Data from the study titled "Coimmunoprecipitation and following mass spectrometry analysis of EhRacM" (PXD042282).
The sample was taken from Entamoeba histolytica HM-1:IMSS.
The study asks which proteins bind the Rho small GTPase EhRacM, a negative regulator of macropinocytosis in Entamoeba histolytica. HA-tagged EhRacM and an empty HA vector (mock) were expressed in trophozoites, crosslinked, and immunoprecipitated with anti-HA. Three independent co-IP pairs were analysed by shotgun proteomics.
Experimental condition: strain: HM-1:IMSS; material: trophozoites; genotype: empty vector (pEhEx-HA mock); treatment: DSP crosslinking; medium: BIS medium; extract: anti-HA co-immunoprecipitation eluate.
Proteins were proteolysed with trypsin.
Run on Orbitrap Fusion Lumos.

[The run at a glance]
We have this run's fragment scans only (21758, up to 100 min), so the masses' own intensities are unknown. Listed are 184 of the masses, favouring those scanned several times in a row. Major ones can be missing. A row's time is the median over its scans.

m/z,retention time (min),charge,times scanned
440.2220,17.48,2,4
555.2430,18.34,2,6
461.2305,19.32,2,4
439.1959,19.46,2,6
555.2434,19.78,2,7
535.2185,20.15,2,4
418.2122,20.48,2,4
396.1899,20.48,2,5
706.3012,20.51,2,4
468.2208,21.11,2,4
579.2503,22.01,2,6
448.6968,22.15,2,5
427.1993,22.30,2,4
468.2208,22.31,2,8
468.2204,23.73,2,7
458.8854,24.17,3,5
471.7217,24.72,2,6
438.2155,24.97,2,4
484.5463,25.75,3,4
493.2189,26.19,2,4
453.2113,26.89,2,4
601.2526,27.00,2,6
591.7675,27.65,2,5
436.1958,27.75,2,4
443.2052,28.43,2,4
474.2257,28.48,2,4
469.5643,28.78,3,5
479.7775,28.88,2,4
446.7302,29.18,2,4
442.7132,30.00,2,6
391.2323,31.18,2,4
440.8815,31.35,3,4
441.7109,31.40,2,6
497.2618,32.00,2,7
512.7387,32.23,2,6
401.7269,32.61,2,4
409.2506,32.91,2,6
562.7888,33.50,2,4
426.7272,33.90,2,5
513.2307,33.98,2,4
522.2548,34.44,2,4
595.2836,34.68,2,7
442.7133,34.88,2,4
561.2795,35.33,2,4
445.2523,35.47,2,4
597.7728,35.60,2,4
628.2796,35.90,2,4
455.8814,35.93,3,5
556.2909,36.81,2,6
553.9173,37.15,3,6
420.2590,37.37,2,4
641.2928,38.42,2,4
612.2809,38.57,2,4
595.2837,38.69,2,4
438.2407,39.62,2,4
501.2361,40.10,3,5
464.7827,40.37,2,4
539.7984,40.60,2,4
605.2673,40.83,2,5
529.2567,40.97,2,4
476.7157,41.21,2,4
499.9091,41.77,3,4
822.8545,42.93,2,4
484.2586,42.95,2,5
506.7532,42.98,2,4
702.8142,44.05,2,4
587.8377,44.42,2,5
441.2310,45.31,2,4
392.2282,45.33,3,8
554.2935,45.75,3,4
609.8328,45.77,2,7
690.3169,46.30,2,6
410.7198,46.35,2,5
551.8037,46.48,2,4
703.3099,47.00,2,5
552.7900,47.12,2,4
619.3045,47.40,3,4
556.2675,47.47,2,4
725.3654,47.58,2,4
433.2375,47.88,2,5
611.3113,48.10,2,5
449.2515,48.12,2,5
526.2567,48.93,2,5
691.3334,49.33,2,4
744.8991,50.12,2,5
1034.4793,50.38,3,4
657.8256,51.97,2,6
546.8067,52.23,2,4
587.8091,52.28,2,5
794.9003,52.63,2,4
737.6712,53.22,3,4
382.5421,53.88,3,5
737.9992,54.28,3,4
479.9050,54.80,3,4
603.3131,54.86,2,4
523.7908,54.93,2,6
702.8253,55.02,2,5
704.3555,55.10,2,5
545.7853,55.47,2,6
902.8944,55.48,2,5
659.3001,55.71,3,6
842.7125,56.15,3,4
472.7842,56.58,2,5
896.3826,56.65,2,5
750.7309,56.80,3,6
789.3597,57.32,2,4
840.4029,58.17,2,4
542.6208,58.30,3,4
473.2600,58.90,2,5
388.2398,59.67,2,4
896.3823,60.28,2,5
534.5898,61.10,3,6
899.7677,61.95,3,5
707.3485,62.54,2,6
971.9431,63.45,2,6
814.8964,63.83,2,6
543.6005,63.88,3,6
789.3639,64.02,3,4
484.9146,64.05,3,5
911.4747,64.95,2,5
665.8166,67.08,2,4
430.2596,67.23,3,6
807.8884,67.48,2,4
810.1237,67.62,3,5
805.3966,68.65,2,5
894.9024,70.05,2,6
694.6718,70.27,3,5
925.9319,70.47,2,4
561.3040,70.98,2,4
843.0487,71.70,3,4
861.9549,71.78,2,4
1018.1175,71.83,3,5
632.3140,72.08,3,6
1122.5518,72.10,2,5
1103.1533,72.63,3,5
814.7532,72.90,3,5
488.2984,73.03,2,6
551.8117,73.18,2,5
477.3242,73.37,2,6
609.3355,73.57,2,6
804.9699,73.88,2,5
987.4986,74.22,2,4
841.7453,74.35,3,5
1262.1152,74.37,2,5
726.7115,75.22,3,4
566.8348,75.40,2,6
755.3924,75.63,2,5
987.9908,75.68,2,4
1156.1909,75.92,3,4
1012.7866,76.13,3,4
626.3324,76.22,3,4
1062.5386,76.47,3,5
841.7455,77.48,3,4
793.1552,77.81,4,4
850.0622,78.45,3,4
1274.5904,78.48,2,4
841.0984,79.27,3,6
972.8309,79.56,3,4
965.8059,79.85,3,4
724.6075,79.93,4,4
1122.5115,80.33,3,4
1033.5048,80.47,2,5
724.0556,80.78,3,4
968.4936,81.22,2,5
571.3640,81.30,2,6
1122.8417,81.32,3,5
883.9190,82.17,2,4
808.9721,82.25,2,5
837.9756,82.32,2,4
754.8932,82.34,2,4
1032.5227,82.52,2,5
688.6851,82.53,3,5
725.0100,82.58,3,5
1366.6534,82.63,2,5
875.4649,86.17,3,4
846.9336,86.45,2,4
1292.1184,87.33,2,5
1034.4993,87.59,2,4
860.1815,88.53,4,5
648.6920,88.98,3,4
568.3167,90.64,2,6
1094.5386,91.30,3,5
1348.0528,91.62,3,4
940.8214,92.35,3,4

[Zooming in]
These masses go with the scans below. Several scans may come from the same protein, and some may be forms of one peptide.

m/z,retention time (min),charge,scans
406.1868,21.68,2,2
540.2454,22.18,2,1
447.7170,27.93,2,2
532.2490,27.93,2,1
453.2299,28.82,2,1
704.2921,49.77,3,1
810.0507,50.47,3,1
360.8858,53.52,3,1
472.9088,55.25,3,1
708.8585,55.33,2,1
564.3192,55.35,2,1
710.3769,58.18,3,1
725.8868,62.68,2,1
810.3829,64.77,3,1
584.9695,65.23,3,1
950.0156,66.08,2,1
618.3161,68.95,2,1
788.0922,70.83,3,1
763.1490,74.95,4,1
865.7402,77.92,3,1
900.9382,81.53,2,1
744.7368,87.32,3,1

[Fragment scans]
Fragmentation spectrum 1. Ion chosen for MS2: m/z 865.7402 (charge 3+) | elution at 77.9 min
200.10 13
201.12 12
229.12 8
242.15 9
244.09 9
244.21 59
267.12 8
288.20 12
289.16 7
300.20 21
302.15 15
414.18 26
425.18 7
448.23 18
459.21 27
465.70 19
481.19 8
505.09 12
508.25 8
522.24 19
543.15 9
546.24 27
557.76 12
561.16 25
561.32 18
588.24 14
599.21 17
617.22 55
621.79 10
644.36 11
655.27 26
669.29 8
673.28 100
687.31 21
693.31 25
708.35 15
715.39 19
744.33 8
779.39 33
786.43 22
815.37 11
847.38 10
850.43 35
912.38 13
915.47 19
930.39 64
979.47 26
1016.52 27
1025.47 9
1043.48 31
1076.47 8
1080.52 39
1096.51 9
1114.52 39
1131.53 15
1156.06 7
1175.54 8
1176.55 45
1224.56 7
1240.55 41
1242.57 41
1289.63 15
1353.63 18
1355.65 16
Peptide candidates:
  ETHGYVGADLAQLC(+57.02)TEAAM(+15.99)LC(+57.02)IR, 99%
Protein: Cdc48-like protein, putative (EHI_176970, C4LY22)
Assigned peaks: 930.39 = b9+ | 1176.55 = y10-CH4SO+ | 1242.57 = b12+ | 1240.55 = y10+ | 1114.52 = b11+ | 1080.52 = y9+ | 850.43 = y7+ | 779.39 = y6+ | 1043.48 = b10+ | 1016.52 = y9-CH4SO+ | 979.47 = y8+ | 786.43 = y7-CH4SO+ | 687.31 = b6+ | 715.39 = y6-CH4SO+ | 465.70 = b9++ | 522.24 = b10++ | 915.47 = y8-CH4SO+ | 448.23 = y3+ | 1353.63 = y11+ | 561.32 = y4+ | 1355.65 = b13+ | 708.35 = y5+ | 1289.63 = y11-CH4SO+ | 588.24 = b5+ | 912.38 = b9-H2O+ | 200.10 = int(AQ) | 557.76 = b11++ | 288.20 = y2+ | 201.12 = int(DL-CO) | 815.37 = b8+ | 644.36 = y5-CH4SO+ | 621.79 = b12++ | 1025.47 = b10-H2O+ | 244.09 = int(GAD) | 242.15 = int(QL) | 1096.51 = b11-H2O+ | 669.29 = b6-H2O+ | 744.33 = b7+ | 229.12 = int(DL) | 1224.56 = b12-H2O+ | 425.18 = b4+

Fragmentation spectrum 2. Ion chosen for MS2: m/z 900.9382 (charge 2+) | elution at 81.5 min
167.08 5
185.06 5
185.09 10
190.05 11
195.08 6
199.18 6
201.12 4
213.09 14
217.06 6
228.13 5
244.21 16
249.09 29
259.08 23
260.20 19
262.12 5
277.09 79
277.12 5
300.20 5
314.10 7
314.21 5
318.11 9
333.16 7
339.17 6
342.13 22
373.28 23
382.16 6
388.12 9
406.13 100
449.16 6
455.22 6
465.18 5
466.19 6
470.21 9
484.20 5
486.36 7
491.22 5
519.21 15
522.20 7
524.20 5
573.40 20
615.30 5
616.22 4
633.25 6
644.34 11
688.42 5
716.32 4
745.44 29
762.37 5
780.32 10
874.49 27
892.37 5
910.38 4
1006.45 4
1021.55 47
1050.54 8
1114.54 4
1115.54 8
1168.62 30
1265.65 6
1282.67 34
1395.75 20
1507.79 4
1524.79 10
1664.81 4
Peptide candidates:
  M(+15.99)EELNFFEGDSILIK, 99%
Protein: Cdc48-like protein, putative (EHI_176970, C4LY22)
Assigned peaks: 406.13 = b3+ | 277.09 = b2+ | 1021.55 = y9+ | 1282.67 = y11+ | 1168.62 = y10+ | 249.09 = a2+ | 745.44 = y7+ | 874.49 = y8+ | 259.08 = b2-H2O+ | 373.28 = y3+ | 342.13 = b3-CH4SO+ | 573.40 = y5+ | 1395.75 = y12+ | 260.20 = y2+ | 519.21 = b4+ | 213.09 = b2-CH4SO+ | 1524.79 = y13+ | 780.32 = b6+ | 388.12 = b3-H2O+ | 486.36 = y4+ | 449.16 = int(FEGD) | 1265.65 = y11-NH3+ | 633.25 = b5+ | 455.22 = b4-CH4SO+ | 228.13 = int(LN) | 314.21 = int(SIL) | 688.42 = y6+ | 262.12 = int(NF) | 277.12 = int(FE) | 491.22 = a4+ | 201.12 = int(SI) | 616.22 = b5-NH3+

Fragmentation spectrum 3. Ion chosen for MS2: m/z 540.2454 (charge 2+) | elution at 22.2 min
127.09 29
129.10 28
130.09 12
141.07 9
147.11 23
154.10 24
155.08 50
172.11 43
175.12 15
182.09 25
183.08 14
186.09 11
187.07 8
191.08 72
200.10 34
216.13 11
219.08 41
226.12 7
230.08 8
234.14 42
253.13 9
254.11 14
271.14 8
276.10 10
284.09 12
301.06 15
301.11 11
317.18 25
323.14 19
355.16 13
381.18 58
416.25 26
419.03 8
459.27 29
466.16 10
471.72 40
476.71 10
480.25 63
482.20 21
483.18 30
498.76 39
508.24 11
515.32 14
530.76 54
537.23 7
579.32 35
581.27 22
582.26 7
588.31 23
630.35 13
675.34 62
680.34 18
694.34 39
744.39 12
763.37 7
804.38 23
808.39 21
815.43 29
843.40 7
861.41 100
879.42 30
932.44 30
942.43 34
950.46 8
Peptide candidates:
  M(+15.99)AGESEGNLR, 99%
Protein: Cdc48-like protein, putative (EHI_176970, C4LY22)
Assigned peaks: 861.41 = y8+ | 191.08 = a2+ | 675.34 = y6+ | 155.08 = b2-CH4SO+ | 219.08 = b2+ | 932.44 = y9+ | 459.27 = y4+ | 804.38 = y7+ | 588.31 = y5+ | 175.12 = y1+ | 508.24 = precursor-CH4SO++ | 301.11 = int(EGN) | 276.10 = b3+ | 843.40 = y8-H2O+
Likely interfering peptide: QAANDVVM(+15.99)SK, 2+, precursor 539.76. Ions: 147.11 = y1+ | 200.10 = b2+ | 234.14 = y2+ | 271.14 = b3+ | 381.18 = y3+ | 480.25 = y4+ | 579.32 = y5+ | 694.34 = y6+ | 808.39 = y7+ | 879.42 = y8+ | 950.46 = y9+

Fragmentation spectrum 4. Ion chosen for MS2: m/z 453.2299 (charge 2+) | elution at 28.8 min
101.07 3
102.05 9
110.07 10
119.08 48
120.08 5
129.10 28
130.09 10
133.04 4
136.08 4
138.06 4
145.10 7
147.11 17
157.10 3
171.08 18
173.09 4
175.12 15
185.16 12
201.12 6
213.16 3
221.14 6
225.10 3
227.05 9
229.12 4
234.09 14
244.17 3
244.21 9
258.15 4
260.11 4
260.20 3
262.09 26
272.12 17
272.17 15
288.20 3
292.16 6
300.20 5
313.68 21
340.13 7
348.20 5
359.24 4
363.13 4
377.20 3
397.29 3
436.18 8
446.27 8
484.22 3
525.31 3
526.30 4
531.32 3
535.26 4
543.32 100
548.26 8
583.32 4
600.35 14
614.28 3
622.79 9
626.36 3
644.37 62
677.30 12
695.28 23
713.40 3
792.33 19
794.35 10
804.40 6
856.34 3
Peptide candidates:
  TC(+57.02)TPSALR, 99%
Protein: Cdc48-like protein, putative (EHI_176970, C4LY22)
Assigned peaks: 543.32 = y5+ | 644.37 = y6+ | 262.09 = b2+ | 313.68 = y6-H2O++ | 272.17 = y5++ | 175.12 = y1+ | 234.09 = a2+ | 446.27 = y4+ | 804.40 = y7+ | 133.04 = immonium C(cam) | 526.30 = y5-NH3+ | 359.24 = y3+ | 363.13 = b3+ | 525.31 = y5-H2O+ | 626.36 = y6-H2O+ | 288.20 = y2+

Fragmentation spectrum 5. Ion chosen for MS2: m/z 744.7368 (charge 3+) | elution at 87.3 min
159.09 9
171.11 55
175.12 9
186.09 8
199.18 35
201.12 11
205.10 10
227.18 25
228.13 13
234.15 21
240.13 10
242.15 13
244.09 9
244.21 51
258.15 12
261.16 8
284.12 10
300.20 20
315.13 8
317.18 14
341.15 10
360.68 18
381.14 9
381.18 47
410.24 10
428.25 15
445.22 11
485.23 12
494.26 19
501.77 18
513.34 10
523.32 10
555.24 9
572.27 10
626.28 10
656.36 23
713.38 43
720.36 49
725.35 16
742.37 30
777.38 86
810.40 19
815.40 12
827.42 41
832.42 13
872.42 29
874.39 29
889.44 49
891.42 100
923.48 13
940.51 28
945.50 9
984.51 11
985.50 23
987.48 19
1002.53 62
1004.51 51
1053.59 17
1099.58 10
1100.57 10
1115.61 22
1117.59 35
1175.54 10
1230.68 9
Peptide candidates:
  AVANETGVFLILINGPEIM(+15.99)SK, 99%
Protein: Cdc48-like protein, putative (EHI_176970, C4LY22)
Assigned peaks: 891.42 = y8+ | 777.38 = y7+ | 1002.53 = b10+ | 171.11 = b2+ | 1004.51 = y9+ | 889.44 = b9+ | 720.36 = y6+ | 381.18 = y3+ | 713.38 = y7-CH4SO+ | 827.42 = y8-CH4SO+ | 1117.59 = y10+ | 199.18 = int(LI-CO) | 742.37 = b8+ | 874.39 = y8-NH3+ | 872.42 = b9-NH3+ | 940.51 = y9-CH4SO+ | 227.18 = int(LI) | 985.50 = b10-NH3+ | 656.36 = y6-CH4SO+ | 1115.61 = b11+ | 234.15 = y2+ | 494.26 = y4+ | 987.48 = y9-NH3+ | 360.68 = y6++ | 1053.59 = y10-CH4SO+ | 725.35 = b8-NH3+ | 317.18 = y3-CH4SO+ | 242.15 = b3+ | 228.13 = int(IN) | 258.15 = int(TGV) | 485.23 = b5+ | 984.51 = b10-H2O+ | 240.13 = int(TGV-H2O) | 284.12 = int(GPE) | 1100.57 = y10-NH3+ | 626.28 = b7-NH3+ | 1099.58 = y10-H2O+ | 244.09 = int(NE) | 1230.68 = y11+ | 315.13 = int(ANE) | 261.16 = int(FL) | 186.09 = int(AN)

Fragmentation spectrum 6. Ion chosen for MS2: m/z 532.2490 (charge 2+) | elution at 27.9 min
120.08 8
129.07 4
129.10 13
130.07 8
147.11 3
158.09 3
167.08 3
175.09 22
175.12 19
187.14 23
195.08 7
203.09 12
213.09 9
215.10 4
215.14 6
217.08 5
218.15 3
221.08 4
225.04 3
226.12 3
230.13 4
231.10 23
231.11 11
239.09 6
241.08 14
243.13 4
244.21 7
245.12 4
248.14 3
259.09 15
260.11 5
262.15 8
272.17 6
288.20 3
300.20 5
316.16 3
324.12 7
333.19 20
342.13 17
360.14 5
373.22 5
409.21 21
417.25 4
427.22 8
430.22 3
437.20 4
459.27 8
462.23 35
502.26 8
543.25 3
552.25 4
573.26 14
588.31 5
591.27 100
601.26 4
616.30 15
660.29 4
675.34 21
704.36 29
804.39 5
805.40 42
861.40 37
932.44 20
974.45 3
Against scan 3, the neutral mass is about 15.99 Da lighter. The peaks in common include that scan's y1+, y4+, y5+, y6+, y7+, y8+ and y9+. Shifted by that mass: that scan's b2+ to 203.09, b3+ to 260.11.
Peptide candidates:
  MAGESEGNLR, 90%
Protein: Cdc48-like protein, putative (EHI_176970, C4LY22)
Assigned peaks: 861.40 = y8+ | 175.09 = a2+ | 675.34 = y6+ | 932.44 = y9+ | 175.12 = y1+ | 203.09 = b2+ | 459.27 = y4+ | 260.11 = b3+ | 804.39 = y7+ | 588.31 = y5+ | 158.09 = y1-NH3+ | 288.20 = y2+
Likely interfering peptide: EETIEEASR, 2+, precursor 532.25. Ions: 259.09 = b2+ | 262.15 = y2+ | 333.19 = y3+ | 360.14 = b3+ | 462.23 = y4+ | 591.27 = y5+ | 704.36 = y6+ | 805.40 = y7+

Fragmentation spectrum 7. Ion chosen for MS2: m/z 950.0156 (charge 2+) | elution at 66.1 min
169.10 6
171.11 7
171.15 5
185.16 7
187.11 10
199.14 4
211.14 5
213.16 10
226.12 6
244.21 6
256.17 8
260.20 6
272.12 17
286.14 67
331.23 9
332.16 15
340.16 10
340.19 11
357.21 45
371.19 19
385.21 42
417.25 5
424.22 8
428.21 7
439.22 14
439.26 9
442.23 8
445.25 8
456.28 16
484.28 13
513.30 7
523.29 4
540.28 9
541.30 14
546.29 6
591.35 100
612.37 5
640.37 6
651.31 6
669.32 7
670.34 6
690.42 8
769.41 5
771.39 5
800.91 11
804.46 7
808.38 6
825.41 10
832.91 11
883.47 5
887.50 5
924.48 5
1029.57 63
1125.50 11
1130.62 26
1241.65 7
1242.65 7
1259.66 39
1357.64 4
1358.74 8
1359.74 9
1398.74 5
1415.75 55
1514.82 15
Peptide candidates:
  LGDVVGVETPQNVPYAIK, 99%
Protein: Cdc48-like protein, putative (EHI_176970, C4LY22)
Assigned peaks: 591.35 = y5+ | 286.14 = b3+ | 1029.57 = y9+ | 1415.75 = y13+ | 357.21 = a4+ | 385.21 = b4+ | 1259.66 = y11+ | 1130.62 = y10+ | 371.19 = int(GDVV) | 272.12 = int(GDV) | 456.28 = a5+ | 1514.82 = y14+ | 332.16 = int(PYA) | 541.30 = b6+ | 484.28 = b5+ | 340.16 = int(PQN) | 1359.74 = y12+ M+1 | 331.23 = y3+ | 445.25 = int(PYAI) | 1358.74 = y12+ | 690.42 = y6+ | 256.17 = int(VVG) | 513.30 = a6+ | 804.46 = y7+ | 1242.65 = y11-H2O+ M+1 | 171.11 = b2+ | 1241.65 = y11-H2O+ | 260.20 = y2+ | 640.37 = b7+ | 226.12 = int(PQ) | 769.41 = b8+ | 612.37 = a7+ | 171.15 = int(VV-CO) | 199.14 = int(VV) | 523.29 = b6-H2O+

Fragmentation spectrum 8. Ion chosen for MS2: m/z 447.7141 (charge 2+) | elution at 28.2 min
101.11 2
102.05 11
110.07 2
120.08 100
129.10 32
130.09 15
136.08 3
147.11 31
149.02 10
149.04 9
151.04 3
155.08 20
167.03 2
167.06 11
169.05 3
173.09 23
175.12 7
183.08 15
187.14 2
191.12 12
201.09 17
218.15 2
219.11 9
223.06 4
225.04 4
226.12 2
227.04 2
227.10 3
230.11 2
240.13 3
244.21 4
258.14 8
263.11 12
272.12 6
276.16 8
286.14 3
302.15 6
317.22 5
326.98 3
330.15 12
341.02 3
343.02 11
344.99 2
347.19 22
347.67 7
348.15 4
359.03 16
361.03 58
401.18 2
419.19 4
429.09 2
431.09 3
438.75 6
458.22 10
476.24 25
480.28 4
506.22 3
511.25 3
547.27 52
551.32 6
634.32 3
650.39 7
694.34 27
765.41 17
Peptide candidates:
  EAFAEAEK, 99%
Protein: Cdc48-like protein, putative (EHI_176970, C4LY22)
Assigned peaks: 120.08 = immonium F | 547.27 = y5+ | 129.10 = y1-H2O+ | 147.11 = y1+ | 694.34 = y6+ | 476.24 = y4+ | 173.09 = a2+ | 347.19 = y3+ | 201.09 = b2+ | 183.08 = b2-H2O+ | 130.09 = y1-NH3+ | 330.15 = b3-H2O+ | 191.12 = int(AF-CO) | 102.05 = a1+ | 458.22 = y4-H2O+ | 219.11 = int(AF) | 276.16 = y2+ | 258.14 = y2-H2O+ | 347.67 = y6++ | 272.12 = int(AEA) | 348.15 = b3+ | 419.19 = b4+ | 101.11 = immonium K | 401.18 = b4-H2O+
Likely interfering peptide: KDVAYGIK, 2+, precursor 447.26. Ions: 317.22 = y3+ | 480.28 = y4+ | 551.32 = y5+ | 634.32 = b6+ | 650.39 = y6+ | 765.41 = y7+

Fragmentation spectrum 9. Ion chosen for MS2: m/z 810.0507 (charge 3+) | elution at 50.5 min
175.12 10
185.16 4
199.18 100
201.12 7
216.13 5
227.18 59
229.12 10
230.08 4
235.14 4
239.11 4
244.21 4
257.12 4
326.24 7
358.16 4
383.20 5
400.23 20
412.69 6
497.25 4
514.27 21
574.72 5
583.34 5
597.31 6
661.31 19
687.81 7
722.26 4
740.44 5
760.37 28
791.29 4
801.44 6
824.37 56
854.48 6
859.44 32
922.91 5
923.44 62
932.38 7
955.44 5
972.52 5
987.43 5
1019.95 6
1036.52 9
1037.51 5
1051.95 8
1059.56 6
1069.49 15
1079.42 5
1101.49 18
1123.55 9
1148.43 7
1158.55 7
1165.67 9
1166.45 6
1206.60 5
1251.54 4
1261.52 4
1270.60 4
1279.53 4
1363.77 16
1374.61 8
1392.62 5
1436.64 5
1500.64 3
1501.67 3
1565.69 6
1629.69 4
Peptide candidates:
  LIVEESKEDDM(+15.99)SIVYM(+15.99)NPQR, 99%
Protein: Cdc48-like protein, putative (EHI_176970, C4LY22)
Assigned peaks: 199.18 = a2+ | 923.44 = y7+ | 227.18 = b2+ | 824.37 = y6+ | 859.44 = y7-CH4SO+ | 760.37 = y6-CH4SO+ | 514.27 = y4+ | 400.23 = y3+ | 661.31 = y5+ | 1101.49 = y18++ | 1069.49 = y18-CH4SO++ | 229.12 = int(VE) | 175.12 = y1+ | 1123.55 = y9+ | 1036.52 = y8+ | 1374.61 = b12-H2O+ | 1051.95 = y17++ | 687.81 = b12-H2O++ | 201.12 = int(SI) | 1158.55 = b10+ | 326.24 = b3+ | 597.31 = y5-CH4SO+ | 1019.95 = y17-CH4SO++ | 412.69 = y6++ | 1565.69 = y13-CH4SO+ | 1059.56 = y9-CH4SO+ | 1392.62 = b12+ | 987.43 = y16++ | 922.91 = y15++ | 216.13 = int(SK) | 1206.60 = y10-CH4SO+ | 972.52 = y8-CH4SO+ | 1436.64 = y12-CH4SO+ | 383.20 = y3-NH3+ | 1629.69 = y13+ | 358.16 = int(VEE) | 1270.60 = y10+ | 497.25 = y4-NH3+ | 1500.64 = y12+

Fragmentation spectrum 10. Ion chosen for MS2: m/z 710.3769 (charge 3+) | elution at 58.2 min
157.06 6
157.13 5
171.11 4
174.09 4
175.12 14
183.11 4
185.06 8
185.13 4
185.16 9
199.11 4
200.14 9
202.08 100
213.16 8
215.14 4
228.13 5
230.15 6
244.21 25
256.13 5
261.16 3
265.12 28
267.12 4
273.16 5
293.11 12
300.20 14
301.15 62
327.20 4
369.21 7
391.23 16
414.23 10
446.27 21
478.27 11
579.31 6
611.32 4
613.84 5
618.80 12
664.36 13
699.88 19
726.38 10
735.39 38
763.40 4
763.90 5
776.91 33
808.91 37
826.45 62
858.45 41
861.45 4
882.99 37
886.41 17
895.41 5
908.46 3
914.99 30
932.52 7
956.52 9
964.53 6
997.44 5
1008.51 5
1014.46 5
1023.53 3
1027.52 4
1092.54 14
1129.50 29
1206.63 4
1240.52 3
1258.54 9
Peptide candidates:
  SNVIVM(+15.99)AATNRPNAIDSALR, 99%
Protein: Cdc48-like protein, putative (EHI_176970, C4LY22)
Assigned peaks: 202.08 = b2+ | 826.45 = y16-CH4SO++ | 301.15 = b3+ | 858.45 = y16++ | 735.39 = y14++ | 882.99 = y17-CH4SO++ | 808.91 = y15++ | 776.91 = y15-CH4SO++ | 914.99 = y17++ | 446.27 = y4+ | 699.88 = y13++ | 175.12 = y1+ | 664.36 = y12++ | 414.23 = b4+ | 726.38 = y14-H2O++ | 185.16 = int(VI-CO) | 956.52 = y9+ | 185.06 = b2-NH3+ | 213.16 = int(VI) | 932.52 = y18-CH4SO++ | 964.53 = y18++ | 157.13 = int(AI-CO) | 273.16 = a3+ | 613.84 = y11++ | 327.20 = int(NVI) | 174.09 = a2+ | 185.13 = int(AI)

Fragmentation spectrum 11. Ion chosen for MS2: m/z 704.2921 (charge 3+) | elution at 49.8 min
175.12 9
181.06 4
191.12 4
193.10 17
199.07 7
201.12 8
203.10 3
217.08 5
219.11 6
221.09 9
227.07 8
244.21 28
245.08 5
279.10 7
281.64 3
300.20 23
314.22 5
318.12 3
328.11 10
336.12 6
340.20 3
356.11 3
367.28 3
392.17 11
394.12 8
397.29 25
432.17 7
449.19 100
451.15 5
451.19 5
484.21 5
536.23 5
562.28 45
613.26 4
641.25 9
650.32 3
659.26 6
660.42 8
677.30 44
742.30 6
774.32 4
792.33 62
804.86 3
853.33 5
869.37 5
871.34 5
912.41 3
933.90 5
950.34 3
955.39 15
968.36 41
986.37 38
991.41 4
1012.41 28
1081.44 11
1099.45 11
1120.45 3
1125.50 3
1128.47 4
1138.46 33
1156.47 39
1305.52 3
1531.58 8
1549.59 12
Peptide candidates:
  EDEERPDDLGYDDIGGC(+57.02)R, 99%
Protein: Cdc48-like protein, putative (EHI_176970, C4LY22)
Assigned peaks: 449.19 = y4+ | 792.33 = y7+ | 562.28 = y5+ | 677.30 = y6+ | 968.36 = b8-H2O+ | 1156.47 = b10+ | 986.37 = b8+ | 1138.46 = b10-H2O+ | 1012.41 = y9+ | 193.10 = int(GY-CO) | 955.39 = y8+ | 1549.59 = b13+ | 392.17 = y3+ | 1081.44 = b9-H2O+ | 1099.45 = b9+ | 328.11 = int(PDD) | 641.25 = b5-H2O+ | 175.12 = y1+ | 221.09 = int(GY) | 1531.58 = b13-H2O+ | 394.12 = int(YDD) | 227.07 = b2-H2O+ | 432.17 = y4-NH3+ | 279.10 = int(YD) | 659.26 = b5+ | 336.12 = int(GYD) | 933.90 = y16++ | 871.34 = b7+ | 869.37 = y15++ | 245.08 = b2+ | 451.15 = int(GYDD) | 217.08 = a2+ | 853.33 = b7-H2O+ | 484.21 = int(RPDD) | 991.41 = y17++ | 774.32 = y7-H2O+ | 1128.47 = a10+ | 318.12 = y2-NH3+ | 1125.50 = y10+ | 804.86 = y14++ | 356.11 = b3-H2O+ | 281.64 = y5++

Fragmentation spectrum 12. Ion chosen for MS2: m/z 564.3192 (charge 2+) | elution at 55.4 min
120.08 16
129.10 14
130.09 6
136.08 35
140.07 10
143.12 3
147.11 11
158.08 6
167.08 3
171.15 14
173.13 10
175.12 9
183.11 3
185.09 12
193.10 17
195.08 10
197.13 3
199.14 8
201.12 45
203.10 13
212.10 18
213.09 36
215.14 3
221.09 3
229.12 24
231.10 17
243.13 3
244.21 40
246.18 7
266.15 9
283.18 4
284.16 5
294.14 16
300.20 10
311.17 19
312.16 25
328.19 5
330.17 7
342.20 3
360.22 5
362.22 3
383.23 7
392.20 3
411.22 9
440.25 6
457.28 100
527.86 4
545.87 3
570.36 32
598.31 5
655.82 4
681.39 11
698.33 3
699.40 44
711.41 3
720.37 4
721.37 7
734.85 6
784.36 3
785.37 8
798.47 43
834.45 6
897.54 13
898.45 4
Peptide candidates:
  ETVVEIPNVK, 99%
Protein: Cdc48-like protein, putative (EHI_176970, C4LY22)
Assigned peaks: 457.28 = y4+ | 201.12 = int(TV) | 699.40 = y6+ | 798.47 = y7+ | 213.09 = b2-H2O+ | 570.36 = y5+ | 312.16 = b3-H2O+ | 229.12 = int(VE) | 311.17 = int(PNV) | 212.10 = int(PN) | 231.10 = b2+ | 171.15 = int(VV-CO) | 129.10 = y1-H2O+ | 897.54 = y8+ | 203.10 = a2+ | 147.11 = y1+ | 681.39 = y6-H2O+ | 173.13 = int(TV-CO) | 411.22 = b4-H2O+ | 199.14 = int(VV) | 330.17 = b3+ | 246.18 = y2+ | 440.25 = y4-NH3+ | 130.09 = y1-NH3+ | 328.19 = int(VVE) | 360.22 = y3+ | 215.14 = int(EI-CO) | 243.13 = int(EI) | 183.11 = int(TV-H2O) | 342.20 = int(VEI)

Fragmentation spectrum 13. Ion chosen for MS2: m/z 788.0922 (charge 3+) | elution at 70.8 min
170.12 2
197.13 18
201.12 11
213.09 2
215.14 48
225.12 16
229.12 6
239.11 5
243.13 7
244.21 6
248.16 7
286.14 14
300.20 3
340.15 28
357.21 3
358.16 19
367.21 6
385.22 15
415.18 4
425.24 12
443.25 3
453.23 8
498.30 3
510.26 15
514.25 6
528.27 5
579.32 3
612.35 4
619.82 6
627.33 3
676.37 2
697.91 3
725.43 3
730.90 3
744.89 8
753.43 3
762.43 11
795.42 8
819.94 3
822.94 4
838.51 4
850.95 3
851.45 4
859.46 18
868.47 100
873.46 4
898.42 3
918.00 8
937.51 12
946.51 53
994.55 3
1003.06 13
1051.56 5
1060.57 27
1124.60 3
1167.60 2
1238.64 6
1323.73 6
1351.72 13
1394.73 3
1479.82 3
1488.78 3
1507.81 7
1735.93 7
Peptide candidates:
  EIDIGVPDETGRLEILNIHTK, 99%
Protein: Cdc48-like protein, putative (EHI_176970, C4LY22)
Assigned peaks: 868.47 = y15++ | 946.51 = y17++ | 215.14 = a2+ | 340.15 = b3-H2O+ | 1060.57 = y19++ | 358.16 = b3+ | 197.13 = int(VP) | 859.46 = y15-H2O++ | 225.12 = b2-H2O+ | 510.26 = b5-H2O+ | 385.22 = y3+ | 286.14 = int(DIG) | 1003.06 = y18++ | 937.51 = y17-H2O++ | 201.12 = int(ID-CO) | 762.43 = y13++ | 918.00 = y16++ | 453.23 = b4-H2O+ | 248.16 = y2+ | 1735.93 = y15+ | 243.13 = b2+ | 229.12 = int(ID) | 367.21 = y3-H2O+ | 528.27 = b5+ | 1051.56 = y19-H2O++ | 239.11 = int(HT) | 838.51 = y7+ | 612.35 = y5+ | 725.43 = y6+ | 498.30 = y4+ | 697.91 = y12++ | 753.43 = y13-H2O++ | 819.94 = y14++ | 627.33 = b6+ | 994.55 = y18-NH3++ | 213.09 = int(PD)

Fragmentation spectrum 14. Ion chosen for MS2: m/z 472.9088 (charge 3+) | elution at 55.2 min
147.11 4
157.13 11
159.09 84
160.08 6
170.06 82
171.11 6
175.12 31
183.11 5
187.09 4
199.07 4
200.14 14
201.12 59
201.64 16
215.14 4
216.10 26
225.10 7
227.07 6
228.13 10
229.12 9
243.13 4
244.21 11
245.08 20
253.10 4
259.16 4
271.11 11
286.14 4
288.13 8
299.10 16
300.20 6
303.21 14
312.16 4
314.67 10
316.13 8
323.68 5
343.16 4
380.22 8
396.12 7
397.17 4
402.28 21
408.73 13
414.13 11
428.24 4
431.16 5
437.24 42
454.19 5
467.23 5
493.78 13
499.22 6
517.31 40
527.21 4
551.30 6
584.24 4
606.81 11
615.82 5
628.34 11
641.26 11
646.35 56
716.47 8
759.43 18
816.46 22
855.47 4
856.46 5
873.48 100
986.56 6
Peptide candidates:
  WEDIGGLEDVKR, 99%
Protein: Cdc48-like protein, putative (EHI_176970, C4LY22)
Assigned peaks: 873.48 = y8+ | 159.09 = immonium W | 201.12 = int(DI-CO) | 646.35 = y5+ | 437.24 = y8++ | 517.31 = y4+ | 175.12 = y1+ | 816.46 = y7+ | 402.28 = y3+ | 245.08 = int(ED) | 759.43 = y6+ | 201.64 = y3++ | 303.21 = y2+ | 493.78 = y9++ | 408.73 = y7++ | 606.81 = y11-H2O++ | 628.34 = y5-H2O+ | 314.67 = y5-H2O++ | 228.13 = int(IGG) | 229.12 = int(DI) | 288.13 = a2+ | 380.22 = y6++ | 316.13 = b2+ | 227.07 = int(ED-H2O) | 551.30 = y10++ | 986.56 = y9+ | 171.11 = int(IG) | 323.68 = y5++ | 467.23 = precursor-NH3+++ | 431.16 = b3+ | 615.82 = y11++ | 856.46 = y8-NH3+ | 343.16 = int(DIGG) | 259.16 = y4++ | 855.47 = y8-H2O+ | 286.14 = int(DIG) | 428.24 = y8-H2O++ | 215.14 = int(LE-CO) | 243.13 = int(LE)

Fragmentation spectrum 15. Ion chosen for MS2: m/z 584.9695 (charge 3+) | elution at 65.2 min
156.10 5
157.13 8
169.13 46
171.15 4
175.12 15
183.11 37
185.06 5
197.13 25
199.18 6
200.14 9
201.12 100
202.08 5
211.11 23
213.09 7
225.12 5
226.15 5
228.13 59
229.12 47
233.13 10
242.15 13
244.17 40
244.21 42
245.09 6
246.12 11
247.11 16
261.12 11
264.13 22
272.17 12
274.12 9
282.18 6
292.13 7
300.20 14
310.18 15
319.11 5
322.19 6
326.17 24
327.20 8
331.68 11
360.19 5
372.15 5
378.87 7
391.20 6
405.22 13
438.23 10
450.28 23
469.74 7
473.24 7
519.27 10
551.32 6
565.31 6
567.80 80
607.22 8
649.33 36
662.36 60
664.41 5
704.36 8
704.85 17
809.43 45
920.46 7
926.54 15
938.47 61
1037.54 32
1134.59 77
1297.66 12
Peptide candidates:
  EVVQYPVEFPDKFR, 99%
Protein: Cdc48-like protein, putative (EHI_176970, C4LY22)
Assigned peaks: 201.12 = a2+ | 567.80 = y9++ | 1134.59 = y9+ | 938.47 = y7+ | 662.36 = y5+ | 228.13 = int(VQ) | 229.12 = b2+ | 169.13 = int(PV-CO) | 809.43 = y6+ | 649.33 = y10++ | 1037.54 = y8+ | 197.13 = int(PV) | 326.17 = int(PVE) | 450.28 = y3+ | 211.11 = b2-H2O+ | 264.13 = int(QY-CO) | 704.85 = y11-NH3++ | 175.12 = y1+ | 310.18 = b3-H2O+ | 405.22 = y6++ | 1297.66 = y10+ | 331.68 = y5++ | 261.12 = int(YP) | 438.23 = b4-H2O+ | 519.27 = y8++ | 233.13 = int(YP-CO) | 200.14 = int(VQ-CO) | 327.20 = int(VVQ) | 704.36 = y11-H2O++ | 213.09 = int(PD) | 292.13 = int(QY) | 473.24 = int(PVEF) | 920.46 = y7-H2O+ | 469.74 = y7++ | 565.31 = y4+ | 391.20 = int(VQY) | 322.19 = y2+ | 360.19 = int(YPV)

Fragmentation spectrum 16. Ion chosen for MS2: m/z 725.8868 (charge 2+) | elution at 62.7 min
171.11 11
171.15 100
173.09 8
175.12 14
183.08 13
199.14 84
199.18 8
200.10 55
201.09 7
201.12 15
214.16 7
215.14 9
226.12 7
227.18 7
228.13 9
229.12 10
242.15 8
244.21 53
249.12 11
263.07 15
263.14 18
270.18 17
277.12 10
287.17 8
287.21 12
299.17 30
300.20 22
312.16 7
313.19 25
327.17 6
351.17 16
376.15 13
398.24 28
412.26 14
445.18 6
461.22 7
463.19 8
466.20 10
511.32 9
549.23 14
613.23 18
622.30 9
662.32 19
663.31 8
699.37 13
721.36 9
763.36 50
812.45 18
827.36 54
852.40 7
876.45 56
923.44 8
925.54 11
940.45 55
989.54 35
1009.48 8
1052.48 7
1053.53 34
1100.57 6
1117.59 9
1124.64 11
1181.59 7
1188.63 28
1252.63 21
Peptide candidates:
  VVAQLLTLM(+15.99)DGM(+15.99)K, 99%
Protein: Cdc48-like protein, putative (EHI_176970, C4LY22)
Assigned peaks: 171.15 = a2+ | 199.14 = b2+ | 876.45 = y8-CH4SO+ | 940.45 = y8+ | 827.36 = y7+ | 763.36 = y7-CH4SO+ | 989.54 = y9-CH4SO+ | 1053.53 = y9+ | 299.17 = int(VAQ) | 1188.63 = y11-CH4SO+ | 398.24 = b4+ | 313.19 = int(AQL) | 1252.63 = y11+ | 662.32 = y6-CH4SO+ | 613.23 = y5+ | 270.18 = b3+ | 351.17 = y3+ | 549.23 = y5-CH4SO+ | 412.26 = int(VAQL) | 376.15 = int(LM(+15.99)D) | 277.12 = y2-NH3+ | 466.20 = y4+ | 1117.59 = y10-CH4SO+ | 511.32 = b5+ | 287.17 = y3-CH4SO+ | 1181.59 = y10+

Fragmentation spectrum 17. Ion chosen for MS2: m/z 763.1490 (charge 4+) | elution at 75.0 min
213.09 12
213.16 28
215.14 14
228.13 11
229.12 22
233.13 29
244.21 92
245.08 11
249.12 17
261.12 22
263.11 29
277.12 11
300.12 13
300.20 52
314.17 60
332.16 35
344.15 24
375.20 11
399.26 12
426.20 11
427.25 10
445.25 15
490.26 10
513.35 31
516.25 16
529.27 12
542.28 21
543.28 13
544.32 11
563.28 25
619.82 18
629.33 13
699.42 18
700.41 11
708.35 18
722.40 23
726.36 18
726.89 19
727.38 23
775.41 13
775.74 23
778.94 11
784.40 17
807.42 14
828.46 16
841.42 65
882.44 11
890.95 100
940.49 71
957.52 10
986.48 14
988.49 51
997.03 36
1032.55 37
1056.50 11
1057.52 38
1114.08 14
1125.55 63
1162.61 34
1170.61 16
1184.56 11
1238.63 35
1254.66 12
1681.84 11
Peptide candidates:
  VVDIDPSPYALVVNDTIIHC(+57.02)EGEPIKR, 99%
Protein: Cdc48-like protein, putative (EHI_176970, C4LY22)
Assigned peaks: 890.95 = y15++ | 940.49 = y16++ | 841.42 = y14++ | 1125.55 = y9+ | 314.17 = b3+ | 988.49 = y8+ | 1057.52 = b10+ | 1032.55 = y18++ | 997.03 = y17++ | 1238.63 = y10+ | 332.16 = int(PYA) | 1162.61 = y20++ | 513.35 = y4+ | 233.13 = int(PY-CO) | 213.16 = int(LV) | 563.28 = y9++ | 344.15 = int(DID) | 775.74 = y20+++ M+1 | 727.38 = y12++ M+1 | 229.12 = int(DI) | 261.12 = int(PY) | 542.28 = b5+ | 726.89 = y12++ | 619.82 = y10++ | 726.36 = b7+ | 708.35 = b7-H2O+ | 699.42 = y6+ | 784.40 = y13++ | 1170.61 = b11+ | 516.25 = int(PSPYA) | 828.46 = y7+ | 445.25 = int(PYAL) | 986.48 = b9+ | 215.14 = int(TI) | 1114.08 = y19++ | 629.33 = int(PSPYAL) | 775.41 = y20+++ | 300.12 = int(DPS) | 399.26 = a4+ | 213.09 = int(DP) | 1254.66 = y22++ | 1681.84 = y14+ | 882.44 = y15-NH3++ | 427.25 = b4+

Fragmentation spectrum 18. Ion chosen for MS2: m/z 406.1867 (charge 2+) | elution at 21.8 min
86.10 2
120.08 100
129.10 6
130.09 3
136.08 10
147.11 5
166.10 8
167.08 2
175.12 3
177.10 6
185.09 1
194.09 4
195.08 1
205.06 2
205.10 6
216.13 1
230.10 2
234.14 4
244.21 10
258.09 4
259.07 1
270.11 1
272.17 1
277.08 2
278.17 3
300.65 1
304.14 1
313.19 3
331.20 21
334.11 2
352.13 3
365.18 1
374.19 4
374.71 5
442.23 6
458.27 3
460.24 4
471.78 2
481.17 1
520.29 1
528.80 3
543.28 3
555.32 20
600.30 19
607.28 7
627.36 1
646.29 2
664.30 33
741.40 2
Peptide candidates:
  FGM(+15.99)EPSK, 99%
Protein: Cdc48-like protein, putative (EHI_176970, C4LY22)
Assigned peaks: 120.08 = immonium F | 664.30 = y6+ | 331.20 = y3+ | 600.30 = y6-CH4SO+ | 607.28 = y5+ | 205.10 = b2+ | 442.23 = y4-H2O+ | 177.10 = a2+ | 129.10 = y1-H2O+ | 147.11 = y1+ | 374.19 = precursor-CH4SO++ | 234.14 = y2+ | 460.24 = y4+ | 130.09 = y1-NH3+ | 543.28 = y5-CH4SO+ | 313.19 = y3-H2O+ | 352.13 = b3+ | 646.29 = y6-H2O+ | 167.08 = int(PS-H2O) | 334.11 = int(GM(+15.99)E) | 277.08 = int(M(+15.99)E) | 205.06 = int(GM(+15.99)) | 481.17 = b4+ | 185.09 = int(PS) | 304.14 = y5++ | 216.13 = y2-H2O+ | 259.07 = int(M(+15.99)E-H2O)

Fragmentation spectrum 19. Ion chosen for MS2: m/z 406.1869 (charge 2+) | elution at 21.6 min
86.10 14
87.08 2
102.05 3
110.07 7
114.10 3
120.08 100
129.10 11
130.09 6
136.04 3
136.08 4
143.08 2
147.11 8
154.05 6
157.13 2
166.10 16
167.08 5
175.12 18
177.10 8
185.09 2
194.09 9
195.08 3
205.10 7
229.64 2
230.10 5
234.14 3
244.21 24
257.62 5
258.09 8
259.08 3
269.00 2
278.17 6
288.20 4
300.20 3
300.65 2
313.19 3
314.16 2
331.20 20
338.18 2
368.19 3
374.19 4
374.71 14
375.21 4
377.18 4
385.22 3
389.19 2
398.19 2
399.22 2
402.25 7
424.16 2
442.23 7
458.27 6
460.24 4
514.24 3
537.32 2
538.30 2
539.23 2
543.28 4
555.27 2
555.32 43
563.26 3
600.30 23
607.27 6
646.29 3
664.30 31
Same precursor as scan 18 and at about the same time. Shared peaks include scan 18's b2+, y1+, y2+, y3+, y4+, y5+ and y6+.
Peptide candidates:
  FGM(+15.99)EPSK, 99%
Protein: Cdc48-like protein, putative (EHI_176970, C4LY22)
Assigned peaks: 120.08 = immonium F | 664.30 = y6+ | 600.30 = y6-CH4SO+ | 331.20 = y3+ | 129.10 = y1-H2O+ | 147.11 = y1+ | 177.10 = a2+ | 442.23 = y4-H2O+ | 205.10 = b2+ | 607.27 = y5+ | 130.09 = y1-NH3+ | 543.28 = y5-CH4SO+ | 460.24 = y4+ | 374.19 = precursor-CH4SO++ | 646.29 = y6-H2O+ | 234.14 = y2+ | 102.05 = immonium E | 313.19 = y3-H2O+

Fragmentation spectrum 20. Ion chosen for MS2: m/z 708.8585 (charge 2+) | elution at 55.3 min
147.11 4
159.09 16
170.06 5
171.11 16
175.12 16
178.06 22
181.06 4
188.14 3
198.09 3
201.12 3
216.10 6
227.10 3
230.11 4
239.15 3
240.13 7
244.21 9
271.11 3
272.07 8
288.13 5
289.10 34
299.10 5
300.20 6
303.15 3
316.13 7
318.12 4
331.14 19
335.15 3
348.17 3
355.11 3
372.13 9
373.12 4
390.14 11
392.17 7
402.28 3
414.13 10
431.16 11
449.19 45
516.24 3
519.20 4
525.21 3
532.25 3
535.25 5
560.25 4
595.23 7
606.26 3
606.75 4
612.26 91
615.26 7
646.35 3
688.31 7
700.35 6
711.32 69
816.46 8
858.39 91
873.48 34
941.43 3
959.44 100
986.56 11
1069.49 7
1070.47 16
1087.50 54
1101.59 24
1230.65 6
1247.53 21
Same neutral mass as scan 14, in a different charge state and at about the same time. Shared peaks include scan 14's b2+, b3+, y1+, y3+, y5+, y7+, y8+ and y9+.
Peptide candidates:
  WEDIGGLEDVKR, 99%
Protein: Cdc48-like protein, putative (EHI_176970, C4LY22)
Assigned peaks: 873.48 = y8+ | 1101.59 = y10+ | 175.12 = y1+ | 159.09 = immonium W | 431.16 = b3+ | 986.56 = y9+ | 816.46 = y7+ | 316.13 = b2+ | 700.35 = precursor-NH3++ | 288.13 = a2+ | 402.28 = y3+ | 646.35 = y5+

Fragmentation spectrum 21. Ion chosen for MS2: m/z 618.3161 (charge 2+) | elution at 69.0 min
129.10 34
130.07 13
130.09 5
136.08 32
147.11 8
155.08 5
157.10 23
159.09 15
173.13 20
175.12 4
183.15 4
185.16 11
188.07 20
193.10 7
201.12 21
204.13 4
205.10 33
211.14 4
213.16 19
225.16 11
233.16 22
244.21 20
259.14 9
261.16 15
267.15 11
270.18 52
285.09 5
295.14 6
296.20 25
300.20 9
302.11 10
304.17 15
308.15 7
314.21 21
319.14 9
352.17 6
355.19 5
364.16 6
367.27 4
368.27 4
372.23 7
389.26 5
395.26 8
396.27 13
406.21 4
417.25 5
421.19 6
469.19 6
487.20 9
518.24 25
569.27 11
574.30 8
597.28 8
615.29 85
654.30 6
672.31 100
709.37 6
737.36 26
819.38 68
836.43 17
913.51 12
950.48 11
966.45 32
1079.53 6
Peptide candidates:
  GVLFFGPPGC(+57.02)GK, 99%
Protein: Cdc48-like protein, putative (EHI_176970, C4LY22)
Assigned peaks: 672.31 = y7+ | 615.29 = y6+ | 819.38 = y8+ | 270.18 = b3+ | 129.10 = a2+ | 205.10 = int(FG) | 966.45 = y9+ | 518.24 = y5+ | 157.10 = b2+ | 233.16 = int(LF-CO) | 213.16 = int(VL) | 261.16 = int(LF) | 267.15 = int(FF-CO) | 185.16 = int(VL-CO) | 147.11 = y1+ | 308.15 = y6++ | 469.19 = int(PPGC(+57.02)G) | 364.16 = y3+ | 352.17 = int(FFG) | 421.19 = y4+ | 1079.53 = y10+ | 295.14 = int(FF) | 389.26 = a4+ | 417.25 = b4+ | 155.08 = int(GP) | 130.09 = y1-NH3+ | 204.13 = y2+

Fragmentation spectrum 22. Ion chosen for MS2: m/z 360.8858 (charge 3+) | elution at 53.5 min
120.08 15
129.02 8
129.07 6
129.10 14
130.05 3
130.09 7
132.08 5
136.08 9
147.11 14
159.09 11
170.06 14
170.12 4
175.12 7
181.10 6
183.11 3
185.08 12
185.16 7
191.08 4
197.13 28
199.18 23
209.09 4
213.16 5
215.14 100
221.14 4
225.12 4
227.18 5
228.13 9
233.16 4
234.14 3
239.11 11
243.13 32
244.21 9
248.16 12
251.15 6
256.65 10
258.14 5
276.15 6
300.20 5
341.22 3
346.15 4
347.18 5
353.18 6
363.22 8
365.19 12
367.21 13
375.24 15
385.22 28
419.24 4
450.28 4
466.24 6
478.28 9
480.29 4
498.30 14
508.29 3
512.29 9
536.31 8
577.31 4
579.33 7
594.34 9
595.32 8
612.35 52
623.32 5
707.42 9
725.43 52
Compared with scan 13, this peptide measures about 1281.62 Da lighter. The peaks in common include scan 13's y2+, y3+, y4+, y5+ and y6+.
Peptide candidates:
  LEILNIHTK, 99%
Protein: Cdc48-like protein, putative (EHI_176970, C4LY22)
Assigned peaks: 215.14 = a2+ | 725.43 = y6+ | 612.35 = y5+ | 243.13 = b2+ | 385.22 = y3+ | 199.18 = int(IL-CO) | 129.10 = y1-H2O+ | 147.11 = y1+ | 498.30 = y4+ | 367.21 = y3-H2O+ | 365.19 = int(NIH) | 248.16 = y2+ | 239.11 = int(HT) | 228.13 = int(LN) | 478.28 = int(LNIH) | 707.42 = y6-H2O+ | 594.34 = y5-H2O+ | 595.32 = y5-NH3+ | 363.22 = y6++ | 130.09 = y1-NH3+ | 251.15 = int(IH) | 466.24 = int(NIHT) | 227.18 = int(IL) | 480.29 = y4-H2O+ | 225.12 = b2-H2O+ | 341.22 = int(ILN)

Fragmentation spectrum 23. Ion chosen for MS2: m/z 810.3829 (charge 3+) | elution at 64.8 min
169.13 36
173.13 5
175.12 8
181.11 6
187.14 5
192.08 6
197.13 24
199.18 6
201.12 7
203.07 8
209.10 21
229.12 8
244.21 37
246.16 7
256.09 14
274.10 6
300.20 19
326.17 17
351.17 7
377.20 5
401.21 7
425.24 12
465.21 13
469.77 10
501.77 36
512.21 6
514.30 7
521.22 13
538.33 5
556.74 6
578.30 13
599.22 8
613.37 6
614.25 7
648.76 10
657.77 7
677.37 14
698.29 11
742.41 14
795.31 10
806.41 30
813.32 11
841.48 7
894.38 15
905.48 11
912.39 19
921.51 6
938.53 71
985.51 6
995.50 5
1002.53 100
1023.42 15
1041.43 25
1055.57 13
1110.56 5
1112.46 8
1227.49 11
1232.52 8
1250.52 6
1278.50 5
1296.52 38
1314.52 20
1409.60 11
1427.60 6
Peptide candidates:
  ENM(+15.99)AHVDVEADSIPVEVLNGM(+15.99)K, 99%
Protein: Cdc48-like protein, putative (EHI_176970, C4LY22)
Assigned peaks: 1002.53 = y9+ | 938.53 = y9-CH4SO+ | 1296.52 = b12-H2O+ | 501.77 = y9++ | 169.13 = int(PV-CO) | 806.41 = y7+ | 1041.43 = b9+ | 197.13 = int(PV) | 209.10 = int(AH) | 1314.52 = b12+ | 912.39 = b8+ | 326.17 = int(PVE) | 894.38 = b8-H2O+ | 1023.42 = b9-H2O+ | 742.41 = y7-CH4SO+ | 256.09 = int(ADS-H2O) | 677.37 = y6+ | 521.22 = b9++ | 578.30 = y5+ | 465.21 = y4+ | 425.24 = int(PVEV) | 813.32 = b7+ | 1409.60 = b13-H2O+ | 1227.49 = b11+ | 905.48 = y8+ | 698.29 = b6+ | 648.76 = b12-H2O++ | 795.31 = b7-H2O+ | 469.77 = y9-CH4SO++ | 1112.46 = b10+ | 229.12 = int(VE) | 599.22 = b5+ | 203.07 = int(DS) | 514.30 = y5-CH4SO+ | 657.77 = b12++ | 351.17 = y3+ | 201.12 = int(SI) | 401.21 = y4-CH4SO+ | 841.48 = y8-CH4SO+ | 614.25 = b11++ | 613.37 = y6-CH4SO+ | 181.11 = int(AH-CO) | 274.10 = int(ADS) | 985.51 = y9-NH3+ | 1427.60 = b13+ | 512.21 = b9-H2O++ | 556.74 = b10++ | 1250.52 = b12-CH4SO+ | 173.13 = int(SI-CO) | 538.33 = int(PVEVL)

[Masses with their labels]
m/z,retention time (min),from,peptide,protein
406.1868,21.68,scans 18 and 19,FGM(+15.99)EPSK,"Cdc48-like protein, putative (C4LY22)"
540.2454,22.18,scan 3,M(+15.99)AGESEGNLR,"Cdc48-like protein, putative (C4LY22)"
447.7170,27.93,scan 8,EAFAEAEK,"Cdc48-like protein, putative (C4LY22)"
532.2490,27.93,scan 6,MAGESEGNLR,"Cdc48-like protein, putative (C4LY22)"
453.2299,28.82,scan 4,TC(+57.02)TPSALR,"Cdc48-like protein, putative (C4LY22)"
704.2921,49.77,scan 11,EDEERPDDLGYDDIGGC(+57.02)R,"Cdc48-like protein, putative (C4LY22)"
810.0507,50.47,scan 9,LIVEESKEDDM(+15.99)SIVYM(+15.99)NPQR,"Cdc48-like protein, putative (C4LY22)"
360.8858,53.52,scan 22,LEILNIHTK,"Cdc48-like protein, putative (C4LY22)"
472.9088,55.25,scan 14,WEDIGGLEDVKR,"Cdc48-like protein, putative (C4LY22)"
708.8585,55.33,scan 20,WEDIGGLEDVKR,"Cdc48-like protein, putative (C4LY22)"
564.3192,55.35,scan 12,ETVVEIPNVK,"Cdc48-like protein, putative (C4LY22)"
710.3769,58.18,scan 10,SNVIVM(+15.99)AATNRPNAIDSALR,"Cdc48-like protein, putative (C4LY22)"
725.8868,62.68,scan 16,VVAQLLTLM(+15.99)DGM(+15.99)K,"Cdc48-like protein, putative (C4LY22)"
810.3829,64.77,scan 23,ENM(+15.99)AHVDVEADSIPVEVLNGM(+15.99)K,"Cdc48-like protein, putative (C4LY22)"
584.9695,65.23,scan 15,EVVQYPVEFPDKFR,"Cdc48-like protein, putative (C4LY22)"
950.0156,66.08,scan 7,LGDVVGVETPQNVPYAIK,"Cdc48-like protein, putative (C4LY22)"
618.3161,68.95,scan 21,GVLFFGPPGC(+57.02)GK,"Cdc48-like protein, putative (C4LY22)"
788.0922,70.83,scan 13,EIDIGVPDETGRLEILNIHTK,"Cdc48-like protein, putative (C4LY22)"
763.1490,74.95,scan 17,VVDIDPSPYALVVNDTIIHC(+57.02)EGEPIKR,"Cdc48-like protein, putative (C4LY22)"
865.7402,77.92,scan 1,ETHGYVGADLAQLC(+57.02)TEAAM(+15.99)LC(+57.02)IR,"Cdc48-like protein, putative (C4LY22)"
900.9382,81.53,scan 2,M(+15.99)EELNFFEGDSILIK,"Cdc48-like protein, putative (C4LY22)"
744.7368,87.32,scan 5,AVANETGVFLILINGPEIM(+15.99)SK,"Cdc48-like protein, putative (C4LY22)"

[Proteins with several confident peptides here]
- Scans 1, 2, 3, 4, 5, 6, 7, 8, 9, 10, 11, 12, 13, 14, 15, 16, 17, 18, 19, 20, 21, 22 and 23: 20 peptides of Cdc48-like protein, putative (EHI_176970, C4LY22). These scans cover residues 26-60, 96-113, 165-209, 256-294, 323-335, 338-357, 365-385, 401-445, 457-486, 490-503 and 505-523 of its 772 residues.